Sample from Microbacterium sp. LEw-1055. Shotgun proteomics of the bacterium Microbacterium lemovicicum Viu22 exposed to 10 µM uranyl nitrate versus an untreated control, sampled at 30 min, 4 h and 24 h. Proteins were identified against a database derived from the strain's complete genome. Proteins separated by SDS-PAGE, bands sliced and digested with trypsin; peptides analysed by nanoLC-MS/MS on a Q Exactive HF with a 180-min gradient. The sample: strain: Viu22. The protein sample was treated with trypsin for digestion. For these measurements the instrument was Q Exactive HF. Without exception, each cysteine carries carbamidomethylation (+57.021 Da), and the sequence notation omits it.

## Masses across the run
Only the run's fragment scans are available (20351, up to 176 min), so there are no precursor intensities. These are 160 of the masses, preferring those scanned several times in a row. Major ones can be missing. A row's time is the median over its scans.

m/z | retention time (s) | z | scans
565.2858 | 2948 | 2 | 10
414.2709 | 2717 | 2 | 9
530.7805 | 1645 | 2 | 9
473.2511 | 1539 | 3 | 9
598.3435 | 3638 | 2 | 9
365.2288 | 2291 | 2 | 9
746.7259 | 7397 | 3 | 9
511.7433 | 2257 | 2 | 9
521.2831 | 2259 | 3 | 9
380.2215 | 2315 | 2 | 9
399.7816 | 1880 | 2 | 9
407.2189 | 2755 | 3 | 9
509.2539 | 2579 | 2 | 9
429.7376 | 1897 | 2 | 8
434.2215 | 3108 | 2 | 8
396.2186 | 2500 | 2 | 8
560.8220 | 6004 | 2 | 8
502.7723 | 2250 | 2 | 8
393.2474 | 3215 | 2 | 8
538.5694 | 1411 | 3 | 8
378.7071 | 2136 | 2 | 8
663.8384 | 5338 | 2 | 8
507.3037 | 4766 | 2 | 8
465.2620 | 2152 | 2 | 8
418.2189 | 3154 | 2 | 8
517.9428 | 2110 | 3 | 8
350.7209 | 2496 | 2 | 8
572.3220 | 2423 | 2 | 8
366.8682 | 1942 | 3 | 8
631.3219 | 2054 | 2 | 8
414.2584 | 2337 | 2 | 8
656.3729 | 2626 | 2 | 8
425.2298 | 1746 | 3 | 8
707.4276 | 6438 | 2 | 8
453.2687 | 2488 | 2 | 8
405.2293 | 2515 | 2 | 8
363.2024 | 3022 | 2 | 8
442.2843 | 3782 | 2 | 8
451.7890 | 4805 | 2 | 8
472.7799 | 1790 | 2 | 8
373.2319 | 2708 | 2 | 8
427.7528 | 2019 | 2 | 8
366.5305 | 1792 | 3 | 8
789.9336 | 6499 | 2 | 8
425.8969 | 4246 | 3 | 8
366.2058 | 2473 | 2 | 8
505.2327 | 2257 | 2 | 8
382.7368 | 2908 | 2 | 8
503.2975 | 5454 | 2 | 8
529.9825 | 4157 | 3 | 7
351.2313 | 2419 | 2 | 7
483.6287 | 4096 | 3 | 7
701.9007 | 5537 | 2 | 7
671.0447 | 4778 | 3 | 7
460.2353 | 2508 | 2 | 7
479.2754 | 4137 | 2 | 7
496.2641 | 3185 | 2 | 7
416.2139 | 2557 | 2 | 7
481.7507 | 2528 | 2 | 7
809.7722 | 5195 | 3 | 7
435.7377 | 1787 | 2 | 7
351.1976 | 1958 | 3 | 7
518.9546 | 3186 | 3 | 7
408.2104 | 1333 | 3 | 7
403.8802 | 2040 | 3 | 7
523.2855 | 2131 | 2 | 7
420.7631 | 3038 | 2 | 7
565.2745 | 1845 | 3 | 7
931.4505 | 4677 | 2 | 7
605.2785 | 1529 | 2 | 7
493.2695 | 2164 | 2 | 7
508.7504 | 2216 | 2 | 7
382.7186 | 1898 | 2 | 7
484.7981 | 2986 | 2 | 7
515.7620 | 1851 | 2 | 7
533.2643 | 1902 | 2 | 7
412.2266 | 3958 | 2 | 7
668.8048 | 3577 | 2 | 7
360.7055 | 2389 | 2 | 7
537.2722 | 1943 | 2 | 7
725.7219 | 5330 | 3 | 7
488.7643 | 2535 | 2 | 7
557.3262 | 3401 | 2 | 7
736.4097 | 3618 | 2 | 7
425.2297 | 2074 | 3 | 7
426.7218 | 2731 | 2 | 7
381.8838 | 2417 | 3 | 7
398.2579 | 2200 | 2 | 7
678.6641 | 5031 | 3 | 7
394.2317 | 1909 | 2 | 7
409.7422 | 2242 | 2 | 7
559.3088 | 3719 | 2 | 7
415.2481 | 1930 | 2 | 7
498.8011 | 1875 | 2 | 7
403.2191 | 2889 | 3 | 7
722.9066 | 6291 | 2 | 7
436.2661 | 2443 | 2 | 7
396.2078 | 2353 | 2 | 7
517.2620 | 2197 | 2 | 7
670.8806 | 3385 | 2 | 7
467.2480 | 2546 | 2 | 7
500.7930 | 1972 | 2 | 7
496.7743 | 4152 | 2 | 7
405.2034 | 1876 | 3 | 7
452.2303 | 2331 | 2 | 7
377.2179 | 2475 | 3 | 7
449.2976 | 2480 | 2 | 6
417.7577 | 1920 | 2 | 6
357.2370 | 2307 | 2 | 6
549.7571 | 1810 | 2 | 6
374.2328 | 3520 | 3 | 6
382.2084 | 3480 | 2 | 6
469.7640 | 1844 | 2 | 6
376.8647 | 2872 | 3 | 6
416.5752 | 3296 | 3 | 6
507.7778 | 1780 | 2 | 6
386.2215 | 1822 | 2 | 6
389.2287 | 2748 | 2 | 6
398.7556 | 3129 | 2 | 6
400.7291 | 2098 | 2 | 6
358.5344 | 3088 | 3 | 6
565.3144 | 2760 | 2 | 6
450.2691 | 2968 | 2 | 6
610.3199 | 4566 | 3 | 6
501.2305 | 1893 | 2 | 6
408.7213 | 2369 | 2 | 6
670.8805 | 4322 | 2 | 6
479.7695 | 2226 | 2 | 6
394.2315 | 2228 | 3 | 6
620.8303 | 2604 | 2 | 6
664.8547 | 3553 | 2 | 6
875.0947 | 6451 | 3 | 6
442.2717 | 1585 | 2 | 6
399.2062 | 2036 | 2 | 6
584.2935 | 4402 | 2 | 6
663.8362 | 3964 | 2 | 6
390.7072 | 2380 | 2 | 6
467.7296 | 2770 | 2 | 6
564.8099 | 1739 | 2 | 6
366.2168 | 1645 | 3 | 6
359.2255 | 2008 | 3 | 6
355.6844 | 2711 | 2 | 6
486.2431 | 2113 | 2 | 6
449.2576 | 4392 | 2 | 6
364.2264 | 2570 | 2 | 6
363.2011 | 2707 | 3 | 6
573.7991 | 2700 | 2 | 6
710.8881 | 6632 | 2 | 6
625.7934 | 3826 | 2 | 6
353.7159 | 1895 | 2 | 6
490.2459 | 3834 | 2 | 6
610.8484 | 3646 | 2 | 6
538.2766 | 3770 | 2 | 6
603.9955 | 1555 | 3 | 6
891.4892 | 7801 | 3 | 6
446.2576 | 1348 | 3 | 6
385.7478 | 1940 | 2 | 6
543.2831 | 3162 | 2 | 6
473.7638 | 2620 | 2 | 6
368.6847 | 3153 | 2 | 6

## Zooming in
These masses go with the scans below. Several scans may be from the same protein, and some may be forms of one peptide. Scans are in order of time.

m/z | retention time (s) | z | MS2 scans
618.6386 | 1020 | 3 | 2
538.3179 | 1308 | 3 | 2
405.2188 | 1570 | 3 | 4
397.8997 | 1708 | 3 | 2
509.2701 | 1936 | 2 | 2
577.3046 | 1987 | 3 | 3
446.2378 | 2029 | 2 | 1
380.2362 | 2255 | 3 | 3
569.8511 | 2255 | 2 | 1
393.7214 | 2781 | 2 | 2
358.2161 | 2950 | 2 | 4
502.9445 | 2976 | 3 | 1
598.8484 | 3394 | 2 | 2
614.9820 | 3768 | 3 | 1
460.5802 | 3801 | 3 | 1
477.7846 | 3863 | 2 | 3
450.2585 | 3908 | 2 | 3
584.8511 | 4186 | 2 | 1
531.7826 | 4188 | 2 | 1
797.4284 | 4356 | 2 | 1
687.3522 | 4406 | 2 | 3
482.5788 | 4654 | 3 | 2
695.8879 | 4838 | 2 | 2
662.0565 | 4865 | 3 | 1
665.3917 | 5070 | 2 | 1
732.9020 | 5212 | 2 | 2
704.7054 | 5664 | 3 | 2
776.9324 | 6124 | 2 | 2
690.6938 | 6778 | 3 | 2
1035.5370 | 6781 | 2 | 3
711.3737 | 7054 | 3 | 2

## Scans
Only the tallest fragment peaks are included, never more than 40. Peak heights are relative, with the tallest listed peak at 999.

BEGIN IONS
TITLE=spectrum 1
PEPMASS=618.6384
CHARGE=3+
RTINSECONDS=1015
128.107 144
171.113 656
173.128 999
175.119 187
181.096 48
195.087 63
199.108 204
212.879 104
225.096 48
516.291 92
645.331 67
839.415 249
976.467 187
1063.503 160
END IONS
Likeliest peptide: SIPTPTGHSHGHENNIR - good
What each peak is: 173.13 -> a(2), 171.11 -> int PT-28, 839.42 -> y(7), 199.11 -> int PT, 175.12 -> y(1), 976.47 -> y(8), 1063.50 -> y(9), 516.29 -> y(4), 645.33 -> y(5), 195.09 -> int GH, 181.10 -> int PT-18

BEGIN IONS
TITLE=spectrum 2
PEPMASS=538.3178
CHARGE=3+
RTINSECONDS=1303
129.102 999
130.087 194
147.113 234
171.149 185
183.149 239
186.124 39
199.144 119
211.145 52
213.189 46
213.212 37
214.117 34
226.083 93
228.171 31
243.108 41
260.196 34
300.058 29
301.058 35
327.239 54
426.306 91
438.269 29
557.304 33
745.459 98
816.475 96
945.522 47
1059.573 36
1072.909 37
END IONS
Likeliest peptide: KVVVQNEAGSKNVIK - firm
What each peak is: 129.10 -> y(1)-18, 147.11 -> y(1), 130.09 -> y(1)-17, 745.46 -> y(7), 426.31 -> b(4), 327.24 -> b(3), 211.15 -> b(2)-17, 945.52 -> y(9), 1059.57 -> y(10), 260.20 -> y(2), 228.17 -> b(2)

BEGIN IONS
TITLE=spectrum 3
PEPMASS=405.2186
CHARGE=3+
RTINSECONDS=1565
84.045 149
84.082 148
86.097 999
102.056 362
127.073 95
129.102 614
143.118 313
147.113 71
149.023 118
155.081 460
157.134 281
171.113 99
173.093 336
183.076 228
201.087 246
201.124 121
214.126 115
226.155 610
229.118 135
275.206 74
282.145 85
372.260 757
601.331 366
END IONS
Likeliest peptide: EAVEALGGDPKK - good
What each peak is: 86.10 -> immonium L/I, 372.26 -> y(3), 129.10 -> y(1)-18, 226.16 -> int PK, 601.33 -> y(6), 102.06 -> a(1), 173.09 -> a(2), 143.12 -> int AV-28, 201.09 -> b(2), 183.08 -> b(2)-18, 84.05 -> immonium E-18, 84.08 -> immonium K-17, 229.12 -> int VE, 201.12 -> int VE-28, 171.11 -> int AV, 282.15 -> b(3)-18, 275.21 -> y(2), 147.11 -> y(1)

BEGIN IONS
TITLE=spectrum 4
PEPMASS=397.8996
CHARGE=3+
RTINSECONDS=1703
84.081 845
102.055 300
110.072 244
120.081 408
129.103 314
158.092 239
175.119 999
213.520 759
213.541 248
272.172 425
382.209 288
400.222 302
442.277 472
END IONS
Likeliest peptide: KPSSPVGPAVPR - good
What each peak is: 175.12 -> y(1), 84.08 -> immonium K-17, 442.28 -> y(4), 272.17 -> y(2), 400.22 -> b(4), 382.21 -> b(4)-18, 158.09 -> y(1)-17

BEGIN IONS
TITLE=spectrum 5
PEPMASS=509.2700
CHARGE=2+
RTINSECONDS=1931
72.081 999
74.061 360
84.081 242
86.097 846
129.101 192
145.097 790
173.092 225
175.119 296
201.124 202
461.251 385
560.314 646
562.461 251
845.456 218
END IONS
Likeliest peptide: TADGLVATGGR - good
What each peak is: 72.08 -> immonium V, 86.10 -> immonium L/I, 145.10 -> a(2), 560.31 -> y(6), 461.25 -> y(5), 74.06 -> a(1), 175.12 -> y(1), 173.09 -> b(2)

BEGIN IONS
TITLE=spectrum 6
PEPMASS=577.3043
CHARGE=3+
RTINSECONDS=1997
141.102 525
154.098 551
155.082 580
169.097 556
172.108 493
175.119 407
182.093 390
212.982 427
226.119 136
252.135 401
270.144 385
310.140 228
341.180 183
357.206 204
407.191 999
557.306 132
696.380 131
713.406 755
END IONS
Likeliest peptide: no confident match

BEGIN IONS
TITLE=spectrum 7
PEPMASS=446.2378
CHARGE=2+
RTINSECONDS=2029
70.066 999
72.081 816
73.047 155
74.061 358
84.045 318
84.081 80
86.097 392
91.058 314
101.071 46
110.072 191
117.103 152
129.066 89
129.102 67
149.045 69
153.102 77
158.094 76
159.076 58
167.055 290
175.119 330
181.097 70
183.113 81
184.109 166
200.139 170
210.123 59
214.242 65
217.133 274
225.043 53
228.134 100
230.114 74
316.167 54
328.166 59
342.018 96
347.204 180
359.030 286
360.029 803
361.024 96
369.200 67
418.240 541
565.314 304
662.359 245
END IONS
Likeliest peptide: AGTPFAATR - firm
What each peak is: 70.07 -> immonium P, 418.24 -> y(4), 74.06 -> immonium T, 175.12 -> y(1), 565.31 -> y(5), 662.36 -> y(6), 347.20 -> y(3), 129.07 -> b(2), 158.09 -> y(1)-17, 230.11 -> b(3), 316.17 -> int PFA, 101.07 -> a(2)

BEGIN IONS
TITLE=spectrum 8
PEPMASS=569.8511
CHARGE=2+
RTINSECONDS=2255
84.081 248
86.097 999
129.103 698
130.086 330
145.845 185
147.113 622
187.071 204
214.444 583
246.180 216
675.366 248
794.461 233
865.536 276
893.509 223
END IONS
Likeliest peptide: VAERIPAGVVK - good
What each peak is: 86.10 -> immonium L/I, 129.10 -> y(1)-18, 147.11 -> y(1), 130.09 -> y(1)-17, 84.08 -> immonium K-17, 794.46 -> b(8), 893.51 -> b(9), 246.18 -> y(2)

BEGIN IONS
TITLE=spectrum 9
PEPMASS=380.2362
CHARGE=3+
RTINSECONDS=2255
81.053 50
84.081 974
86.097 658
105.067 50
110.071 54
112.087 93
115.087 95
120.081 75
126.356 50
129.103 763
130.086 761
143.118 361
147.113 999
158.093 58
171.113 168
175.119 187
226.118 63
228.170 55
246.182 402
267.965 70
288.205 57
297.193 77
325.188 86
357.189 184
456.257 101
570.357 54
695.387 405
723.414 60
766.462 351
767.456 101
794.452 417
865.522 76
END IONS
The same neutral mass as scan 8, at another charge and at about the same time. Shared peaks include scan 8's b(8), y(1) and y(2).
Likeliest peptide: VAERIPAGVVK - firm
What each peak is: 147.11 -> y(1), 84.08 -> immonium K-17, 129.10 -> y(1)-18, 130.09 -> y(1)-17, 86.10 -> immonium L/I, 794.45 -> b(8), 246.18 -> y(2), 143.12 -> a(2), 357.19 -> int AER, 171.11 -> b(2), 456.26 -> b(4), 112.09 -> immonium R-17, 325.19 -> b(6)-17^2, 226.12 -> int PAG, 228.17 -> y(2)-18, 570.36 -> y(6)

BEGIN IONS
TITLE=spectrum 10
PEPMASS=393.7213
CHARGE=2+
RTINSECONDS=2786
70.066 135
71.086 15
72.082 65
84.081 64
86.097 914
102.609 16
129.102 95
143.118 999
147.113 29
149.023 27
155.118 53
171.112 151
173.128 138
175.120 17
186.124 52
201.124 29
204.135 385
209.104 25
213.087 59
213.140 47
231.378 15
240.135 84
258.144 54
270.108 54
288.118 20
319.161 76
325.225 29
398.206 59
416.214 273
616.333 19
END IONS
Likeliest peptide: GLSLPDGK - firm
What each peak is: 143.12 -> a(2), 86.10 -> immonium L/I, 204.14 -> y(2), 416.21 -> y(4), 171.11 -> b(2), 173.13 -> int LS-28, 70.07 -> immonium P, 129.10 -> y(1)-18, 240.14 -> b(3)-18, 319.16 -> y(3), 84.08 -> immonium K-17, 213.09 -> int PD, 398.21 -> y(4)-18, 270.11 -> int PDG, 258.14 -> b(3), 186.12 -> y(2)-18, 201.12 -> int LS, 147.11 -> y(1), 616.33 -> y(6)

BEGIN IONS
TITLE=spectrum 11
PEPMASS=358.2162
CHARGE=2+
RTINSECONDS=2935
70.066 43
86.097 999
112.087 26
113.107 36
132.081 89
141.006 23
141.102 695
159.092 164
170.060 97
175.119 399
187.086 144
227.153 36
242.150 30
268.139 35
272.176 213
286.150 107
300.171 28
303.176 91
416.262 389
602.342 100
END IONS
Likeliest peptide: no confident match

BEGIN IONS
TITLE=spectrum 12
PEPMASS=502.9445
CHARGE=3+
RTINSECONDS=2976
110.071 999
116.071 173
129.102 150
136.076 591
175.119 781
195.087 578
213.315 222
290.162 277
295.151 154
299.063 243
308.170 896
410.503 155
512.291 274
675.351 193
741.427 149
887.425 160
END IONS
Likeliest peptide: HGIPVVQTYSLHR - good
What each peak is: 110.07 -> immonium H, 308.17 -> b(3), 175.12 -> y(1), 136.08 -> immonium Y, 195.09 -> b(2), 290.16 -> b(3)-18, 512.29 -> y(4), 675.35 -> y(5), 887.43 -> y(7)-17, 295.15 -> y(2)-17

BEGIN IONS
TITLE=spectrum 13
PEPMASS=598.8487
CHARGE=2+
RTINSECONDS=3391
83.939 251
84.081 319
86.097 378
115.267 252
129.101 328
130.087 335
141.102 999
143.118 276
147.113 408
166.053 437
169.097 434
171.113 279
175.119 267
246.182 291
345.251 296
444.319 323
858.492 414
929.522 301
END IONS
Likeliest peptide: VAPAGDEIVVVK - firm
What each peak is: 141.10 -> int AP-28, 169.10 -> int AP, 858.49 -> y(8), 147.11 -> y(1), 86.10 -> immonium L/I, 130.09 -> y(1)-17, 129.10 -> y(1)-18, 444.32 -> y(4), 84.08 -> immonium K-17, 929.52 -> y(9), 345.25 -> y(3), 246.18 -> y(2), 171.11 -> b(2), 143.12 -> a(2)

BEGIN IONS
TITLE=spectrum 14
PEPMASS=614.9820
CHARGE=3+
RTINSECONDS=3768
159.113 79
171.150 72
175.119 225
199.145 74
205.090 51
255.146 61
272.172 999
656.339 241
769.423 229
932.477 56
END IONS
Likeliest peptide: RIDGVDLVSVSSGGNDPR - tentative
What each peak is: 272.17 -> y(2), 656.34 -> b(6), 769.42 -> b(7), 175.12 -> y(1), 255.15 -> y(2)-17

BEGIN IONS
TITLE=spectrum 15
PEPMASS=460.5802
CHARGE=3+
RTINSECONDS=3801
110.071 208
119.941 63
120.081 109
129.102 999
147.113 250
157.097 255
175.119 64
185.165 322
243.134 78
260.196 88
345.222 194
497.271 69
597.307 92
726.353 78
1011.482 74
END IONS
Likeliest peptide: GVVIEGVEHDLGR - firm
What each peak is: 129.10 -> a(2), 157.10 -> b(2), 110.07 -> immonium H, 345.22 -> y(3), 597.31 -> y(5), 726.35 -> y(6), 243.13 -> int IE, 1011.48 -> y(9), 175.12 -> y(1)

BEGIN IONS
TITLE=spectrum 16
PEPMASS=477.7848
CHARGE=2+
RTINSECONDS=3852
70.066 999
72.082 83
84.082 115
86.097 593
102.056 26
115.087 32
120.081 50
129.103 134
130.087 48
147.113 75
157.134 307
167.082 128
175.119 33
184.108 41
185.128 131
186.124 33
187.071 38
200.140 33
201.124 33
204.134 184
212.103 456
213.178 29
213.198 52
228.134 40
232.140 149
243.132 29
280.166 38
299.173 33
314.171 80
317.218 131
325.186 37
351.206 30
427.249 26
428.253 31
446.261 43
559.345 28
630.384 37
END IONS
Likeliest peptide: PNIALELGK - firm
Protein: Aerobic-type carbon monoxide dehydrogenase, large subunit CoxL/CutL homologs (DC432_06210, A0A2T7WPG5, Microbacterium testaceum)
What each peak is: 70.07 -> immonium P, 86.10 -> immonium L/I, 212.10 -> b(2), 157.13 -> int IA-28, 204.13 -> y(2), 129.10 -> y(1)-18, 185.13 -> int IA, 317.22 -> y(3), 84.08 -> immonium K-17, 314.17 -> int ALE, 147.11 -> y(1), 130.09 -> y(1)-17, 446.26 -> y(4), 184.11 -> a(2), 228.13 -> int NI, 325.19 -> b(3), 630.38 -> y(6), 186.12 -> y(2)-18, 200.14 -> int NI-28, 299.17 -> int NIA, 428.25 -> y(4)-18, 243.13 -> int LE, 559.35 -> y(5), 102.06 -> immonium E

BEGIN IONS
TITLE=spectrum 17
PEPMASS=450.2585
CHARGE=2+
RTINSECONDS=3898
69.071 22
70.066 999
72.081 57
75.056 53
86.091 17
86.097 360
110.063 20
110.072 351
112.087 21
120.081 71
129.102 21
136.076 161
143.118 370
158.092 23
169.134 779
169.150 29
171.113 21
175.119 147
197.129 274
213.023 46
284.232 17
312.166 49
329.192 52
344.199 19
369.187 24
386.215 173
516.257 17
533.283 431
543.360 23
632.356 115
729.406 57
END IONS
Likeliest peptide: GIPVFGPGR - firm
What each peak is: 70.07 -> immonium P, 169.13 -> int PV-28, 533.28 -> y(5), 143.12 -> a(2), 86.10 -> immonium L/I, 197.13 -> int PV, 386.22 -> y(4), 175.12 -> y(1), 632.36 -> y(6), 120.08 -> immonium F, 729.41 -> y(7), 72.08 -> immonium V, 329.19 -> y(3), 312.17 -> y(3)-17, 369.19 -> y(4)-17, 158.09 -> y(1)-17, 171.11 -> b(2), 112.09 -> immonium R-17, 344.20 -> int PVF, 516.26 -> y(5)-17

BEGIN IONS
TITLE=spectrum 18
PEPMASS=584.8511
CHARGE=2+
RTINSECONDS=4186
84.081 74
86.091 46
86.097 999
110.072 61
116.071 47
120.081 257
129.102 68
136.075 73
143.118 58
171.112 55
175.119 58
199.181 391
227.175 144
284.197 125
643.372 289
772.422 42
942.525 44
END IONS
Likeliest peptide: IIGIEPGAGLTK - good
What each peak is: 86.10 -> immonium L/I, 199.18 -> a(2), 643.37 -> y(7), 227.18 -> b(2), 284.20 -> b(3), 84.08 -> immonium K-17, 129.10 -> y(1)-18, 143.12 -> int IG-28, 171.11 -> int IG, 942.53 -> y(10), 772.42 -> y(8)

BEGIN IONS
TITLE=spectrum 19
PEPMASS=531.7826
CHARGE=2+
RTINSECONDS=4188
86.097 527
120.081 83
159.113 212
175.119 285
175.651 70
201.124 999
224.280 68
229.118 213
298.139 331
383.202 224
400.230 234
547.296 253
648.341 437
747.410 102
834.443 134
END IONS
Likeliest peptide: DLSVTFPQR - firm
Protein: Oligopeptide ABC transporter ATP-binding protein OppF (oppD, A0A4Y3QLQ8, Microbacterium testaceum)
What each peak is: 201.12 -> a(2), 86.10 -> immonium L/I, 648.34 -> y(5), 298.14 -> b(3)-18, 175.12 -> y(1), 547.30 -> y(4), 400.23 -> y(3), 383.20 -> y(3)-17, 229.12 -> b(2), 834.44 -> y(7), 747.41 -> y(6), 120.08 -> immonium F

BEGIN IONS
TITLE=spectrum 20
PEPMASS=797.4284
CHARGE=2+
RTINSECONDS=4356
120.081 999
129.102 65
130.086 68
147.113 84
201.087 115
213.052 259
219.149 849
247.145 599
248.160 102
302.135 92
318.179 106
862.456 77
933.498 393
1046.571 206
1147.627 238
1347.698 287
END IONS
Likeliest peptide: FVAETLATLRDETK - firm
Protein: Methionine aminopeptidase (map_2, A0A4Y4B6L1, Microbacterium maritypicum)
What each peak is: 120.08 -> immonium F, 219.15 -> a(2), 247.15 -> b(2), 933.50 -> y(8), 1347.70 -> y(12), 1147.63 -> y(10), 1046.57 -> y(9), 201.09 -> int AE, 318.18 -> b(3), 248.16 -> y(2), 302.14 -> int AET, 147.11 -> y(1), 862.46 -> y(7), 130.09 -> y(1)-17, 129.10 -> y(1)-18

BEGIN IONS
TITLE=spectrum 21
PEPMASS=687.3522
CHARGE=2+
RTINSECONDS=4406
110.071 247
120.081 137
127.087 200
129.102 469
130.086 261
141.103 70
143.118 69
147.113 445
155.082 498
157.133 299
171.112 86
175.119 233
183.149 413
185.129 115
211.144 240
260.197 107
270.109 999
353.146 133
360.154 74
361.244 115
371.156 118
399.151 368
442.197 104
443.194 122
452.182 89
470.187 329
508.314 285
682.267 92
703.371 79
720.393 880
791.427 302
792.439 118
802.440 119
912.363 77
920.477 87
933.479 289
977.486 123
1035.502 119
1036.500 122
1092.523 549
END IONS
Likeliest peptide: LAPGDEAPDFTLK - firm
What each peak is: 270.11 -> int PGD, 720.39 -> y(6), 1092.52 -> y(10), 129.10 -> y(1)-18, 147.11 -> y(1), 399.15 -> int PGDE, 470.19 -> int PGDEA, 791.43 -> y(7), 157.13 -> a(2), 508.31 -> y(4), 130.09 -> y(1)-17, 120.08 -> immonium F, 1036.50 -> y(9) M+1, 1035.50 -> y(9), 185.13 -> b(2), 361.24 -> y(3), 260.20 -> y(2), 920.48 -> y(8), 703.37 -> y(6)-17, 360.15 -> int PDF

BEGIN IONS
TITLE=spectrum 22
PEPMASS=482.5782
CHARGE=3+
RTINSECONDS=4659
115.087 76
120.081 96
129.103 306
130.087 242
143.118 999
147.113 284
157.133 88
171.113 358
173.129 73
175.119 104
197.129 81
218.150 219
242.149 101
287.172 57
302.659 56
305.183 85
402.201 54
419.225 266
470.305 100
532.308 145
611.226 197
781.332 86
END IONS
Likeliest peptide: no reliable match

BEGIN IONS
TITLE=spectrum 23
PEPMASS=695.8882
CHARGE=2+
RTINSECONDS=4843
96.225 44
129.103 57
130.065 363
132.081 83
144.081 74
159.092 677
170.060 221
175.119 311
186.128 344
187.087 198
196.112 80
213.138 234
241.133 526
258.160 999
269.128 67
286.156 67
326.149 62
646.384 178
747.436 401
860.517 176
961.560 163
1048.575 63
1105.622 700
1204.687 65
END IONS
Likeliest peptide: WVGSTITGTVTLR - firm
What each peak is: 258.16 -> a(2), 1105.62 -> y(11), 159.09 -> immonium W, 747.44 -> y(7), 175.12 -> y(1), 646.38 -> y(6), 860.52 -> y(8), 961.56 -> y(9), 286.16 -> b(2), 1204.69 -> y(12)

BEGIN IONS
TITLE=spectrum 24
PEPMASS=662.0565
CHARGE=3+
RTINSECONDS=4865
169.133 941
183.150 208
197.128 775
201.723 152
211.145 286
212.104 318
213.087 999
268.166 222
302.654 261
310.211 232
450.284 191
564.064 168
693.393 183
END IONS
Likeliest peptide: VPVAIAPNLTTTLKDFKR - tentative
What each peak is: 169.13 -> a(2), 197.13 -> b(2), 212.10 -> int PN, 268.17 -> int PVA, 450.28 -> y(3), 693.39 -> y(5)

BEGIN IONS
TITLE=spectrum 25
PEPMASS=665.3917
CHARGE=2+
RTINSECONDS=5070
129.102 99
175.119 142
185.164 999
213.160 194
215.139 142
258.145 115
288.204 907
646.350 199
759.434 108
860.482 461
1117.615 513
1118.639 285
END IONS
Likeliest peptide: LVSGITLATADLR - firm
What each peak is: 185.16 -> a(2), 288.20 -> y(2), 1117.62 -> y(11), 860.48 -> y(8), 646.35 -> y(6), 213.16 -> b(2), 215.14 -> int IT, 175.12 -> y(1), 258.15 -> int SGI, 759.43 -> y(7)

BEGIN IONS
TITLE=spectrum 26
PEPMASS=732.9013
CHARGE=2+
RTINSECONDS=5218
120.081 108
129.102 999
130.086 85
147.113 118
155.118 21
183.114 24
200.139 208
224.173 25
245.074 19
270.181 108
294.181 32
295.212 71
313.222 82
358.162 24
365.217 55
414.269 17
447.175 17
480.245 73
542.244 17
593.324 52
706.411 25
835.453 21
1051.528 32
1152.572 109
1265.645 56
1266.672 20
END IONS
Likeliest peptide: AKLTTDELLDAFK - firm
What each peak is: 129.10 -> y(1)-18, 200.14 -> b(2), 147.11 -> y(1), 1152.57 -> y(10), 120.08 -> immonium F, 130.09 -> y(1)-17, 313.22 -> b(3), 480.25 -> y(4), 295.21 -> b(3)-18, 1265.65 -> y(11), 365.22 -> y(3), 593.32 -> y(5), 294.18 -> y(2), 1051.53 -> y(9), 706.41 -> y(6), 358.16 -> int DEL, 183.11 -> b(2)-17, 835.45 -> y(7), 245.07 -> int DE, 414.27 -> b(4)

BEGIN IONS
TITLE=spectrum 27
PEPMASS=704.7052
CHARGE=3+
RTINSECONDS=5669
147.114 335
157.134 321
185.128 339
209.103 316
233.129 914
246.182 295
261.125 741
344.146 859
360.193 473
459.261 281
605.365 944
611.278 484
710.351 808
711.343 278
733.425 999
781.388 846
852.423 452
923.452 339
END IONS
Likeliest peptide: AHTTAEVAAALDDLGAPYVVK - firm
What each peak is: 733.43 -> y(7), 605.37 -> y(5), 233.13 -> int PY-28, 344.15 -> int LDD, 781.39 -> b(8), 710.35 -> b(7), 261.13 -> int PY, 611.28 -> b(6), 360.19 -> int PYV, 852.42 -> b(9), 923.45 -> b(10), 185.13 -> int AL, 147.11 -> y(1), 157.13 -> int AL-28, 209.10 -> b(2), 246.18 -> y(2), 459.26 -> int PYVV

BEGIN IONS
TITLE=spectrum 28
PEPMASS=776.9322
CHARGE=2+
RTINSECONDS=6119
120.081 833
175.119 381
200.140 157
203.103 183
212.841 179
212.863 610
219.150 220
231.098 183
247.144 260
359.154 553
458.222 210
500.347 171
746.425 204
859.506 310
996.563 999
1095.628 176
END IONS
Likeliest peptide: TEQVVHLMDVLLR - firm
What each peak is: 996.56 -> y(8), 359.15 -> b(3), 175.12 -> y(1), 859.51 -> y(7), 458.22 -> b(4), 746.43 -> y(6), 231.10 -> b(2), 203.10 -> a(2), 1095.63 -> y(9), 500.35 -> y(4)

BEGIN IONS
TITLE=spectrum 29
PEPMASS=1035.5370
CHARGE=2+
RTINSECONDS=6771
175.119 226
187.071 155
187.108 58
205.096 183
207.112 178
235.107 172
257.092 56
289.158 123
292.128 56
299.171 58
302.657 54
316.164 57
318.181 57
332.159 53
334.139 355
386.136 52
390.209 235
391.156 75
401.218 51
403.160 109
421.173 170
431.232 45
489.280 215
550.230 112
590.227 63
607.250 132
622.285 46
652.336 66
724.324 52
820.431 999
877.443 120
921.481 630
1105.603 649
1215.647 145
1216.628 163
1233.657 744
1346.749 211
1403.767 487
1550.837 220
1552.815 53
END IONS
Likeliest peptide: VSFGEFGIQALTPAYVTNR - firm
Protein: Large ribosomal subunit protein uL16 (rplP, A0A147F4W9, Microbacterium testaceum)
What each peak is: 820.43 -> y(7), 1233.66 -> y(11), 1105.60 -> y(10), 921.48 -> y(8), 1403.77 -> y(13), 334.14 -> int FGE, 390.21 -> y(3), 175.12 -> y(1), 1550.84 -> y(14), 489.28 -> y(4), 1346.75 -> y(12), 205.10 -> int FG, 207.11 -> int SF-28, 235.11 -> int SF, 421.17 -> int SFGE, 1216.63 -> y(11)-17, 187.07 -> int GE, 1215.65 -> y(11)-18, 289.16 -> y(2), 652.34 -> y(5), 187.11 -> b(2), 299.17 -> int GIQ, 318.18 -> int FGI, 316.16 -> b(3)-18, 292.13 -> int SFG, 332.16 -> int PAY, 724.32 -> b(7), 431.23 -> int PAYV

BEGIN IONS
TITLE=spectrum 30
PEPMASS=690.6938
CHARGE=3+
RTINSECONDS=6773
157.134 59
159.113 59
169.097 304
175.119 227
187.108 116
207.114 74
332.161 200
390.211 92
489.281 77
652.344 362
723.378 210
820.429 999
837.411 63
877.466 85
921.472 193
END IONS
The same neutral mass as scan 29, in a different charge state and at about the same time. The peaks in common include scan 29's b(2), y(1), y(3), y(4), y(5), y(7) and y(8).
Likeliest peptide: VSFGEFGIQALTPAYVTNR - firm
Protein: Large ribosomal subunit protein uL16 (rplP, A0A147F4W9, Microbacterium testaceum)
What each peak is: 820.43 -> y(7), 652.34 -> y(5), 169.10 -> b(2)-18, 175.12 -> y(1), 723.38 -> y(6), 332.16 -> int PAY, 921.47 -> y(8), 187.11 -> b(2), 390.21 -> y(3), 489.28 -> y(4), 837.41 -> b(8), 159.11 -> a(2)

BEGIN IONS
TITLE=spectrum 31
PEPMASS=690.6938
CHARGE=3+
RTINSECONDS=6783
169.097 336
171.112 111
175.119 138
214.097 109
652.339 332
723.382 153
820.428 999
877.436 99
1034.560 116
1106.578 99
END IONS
The same precursor as scan 30 and at about the same time. The peaks in common include scan 30's y(1), y(5), y(6) and y(7).
Likeliest peptide: VSFGEFGIQALTPAYVTNR - good
Protein: Large ribosomal subunit protein uL16 (rplP, A0A147F4W9, Microbacterium testaceum)
What each peak is: 820.43 -> y(7), 169.10 -> b(2)-18, 652.34 -> y(5), 723.38 -> y(6), 175.12 -> y(1), 1034.56 -> y(9), 171.11 -> int GI

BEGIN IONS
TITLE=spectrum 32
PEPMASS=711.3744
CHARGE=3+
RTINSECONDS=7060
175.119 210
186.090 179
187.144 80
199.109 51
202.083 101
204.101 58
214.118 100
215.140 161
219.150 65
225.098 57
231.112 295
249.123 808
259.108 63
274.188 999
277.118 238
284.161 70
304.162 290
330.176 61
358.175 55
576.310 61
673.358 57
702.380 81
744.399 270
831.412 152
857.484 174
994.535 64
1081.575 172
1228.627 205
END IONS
Likeliest peptide: EFVNSLTLFSHLANIGDVR - firm
What each peak is: 274.19 -> y(2), 249.12 -> a(2), 744.40 -> y(7), 277.12 -> b(2), 175.12 -> y(1), 857.48 -> y(8), 1081.58 -> y(10), 215.14 -> int LT, 202.08 -> int NS, 214.12 -> int VN, 187.14 -> int LT-28, 994.54 -> y(9), 259.11 -> b(2)-18, 673.36 -> y(6), 225.10 -> int SH, 358.18 -> b(3)-18

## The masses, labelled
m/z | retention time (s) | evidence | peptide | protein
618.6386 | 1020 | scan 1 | SIPTPTGHSHGHENNIR | -
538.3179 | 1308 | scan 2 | KVVVQNEAGSKNVIK | -
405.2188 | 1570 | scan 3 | EAVEALGGDPKK | -
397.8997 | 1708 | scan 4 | KPSSPVGPAVPR | -
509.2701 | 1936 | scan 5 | TADGLVATGGR | -
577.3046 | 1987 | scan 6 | unassigned | -
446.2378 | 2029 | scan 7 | AGTPFAATR | -
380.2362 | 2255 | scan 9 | VAERIPAGVVK | -
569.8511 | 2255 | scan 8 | VAERIPAGVVK | -
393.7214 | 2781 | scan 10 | GLSLPDGK | -
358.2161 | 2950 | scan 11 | unassigned | -
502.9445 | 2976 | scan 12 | HGIPVVQTYSLHR | -
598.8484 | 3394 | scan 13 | VAPAGDEIVVVK | -
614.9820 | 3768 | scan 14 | RIDGVDLVSVSSGGNDPR (uncertain) | -
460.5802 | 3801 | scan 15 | GVVIEGVEHDLGR | -
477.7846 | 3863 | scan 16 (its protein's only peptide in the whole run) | PNIALELGK | Aerobic-type carbon monoxide dehydrogenase, large subunit CoxL/CutL homologs (A0A2T7WPG5) (rests on one peptide)
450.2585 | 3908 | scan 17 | GIPVFGPGR | -
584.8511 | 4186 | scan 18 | IIGIEPGAGLTK | -
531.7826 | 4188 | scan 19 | DLSVTFPQR | oppD
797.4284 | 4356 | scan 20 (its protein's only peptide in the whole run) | FVAETLATLRDETK | Methionine aminopeptidase (A0A4Y4B6L1) (rests on one peptide)
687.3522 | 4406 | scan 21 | LAPGDEAPDFTLK | -
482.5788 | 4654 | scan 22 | unassigned | -
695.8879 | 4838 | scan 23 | WVGSTITGTVTLR | -
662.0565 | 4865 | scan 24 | VPVAIAPNLTTTLKDFKR (uncertain) | -
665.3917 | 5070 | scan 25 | LVSGITLATADLR | -
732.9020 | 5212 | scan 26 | AKLTTDELLDAFK | -
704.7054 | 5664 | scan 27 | AHTTAEVAAALDDLGAPYVVK | -
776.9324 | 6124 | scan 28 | TEQVVHLMDVLLR | -
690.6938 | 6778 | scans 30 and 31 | VSFGEFGIQALTPAYVTNR | rplP
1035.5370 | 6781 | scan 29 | VSFGEFGIQALTPAYVTNR | rplP
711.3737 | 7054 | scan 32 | EFVNSLTLFSHLANIGDVR | -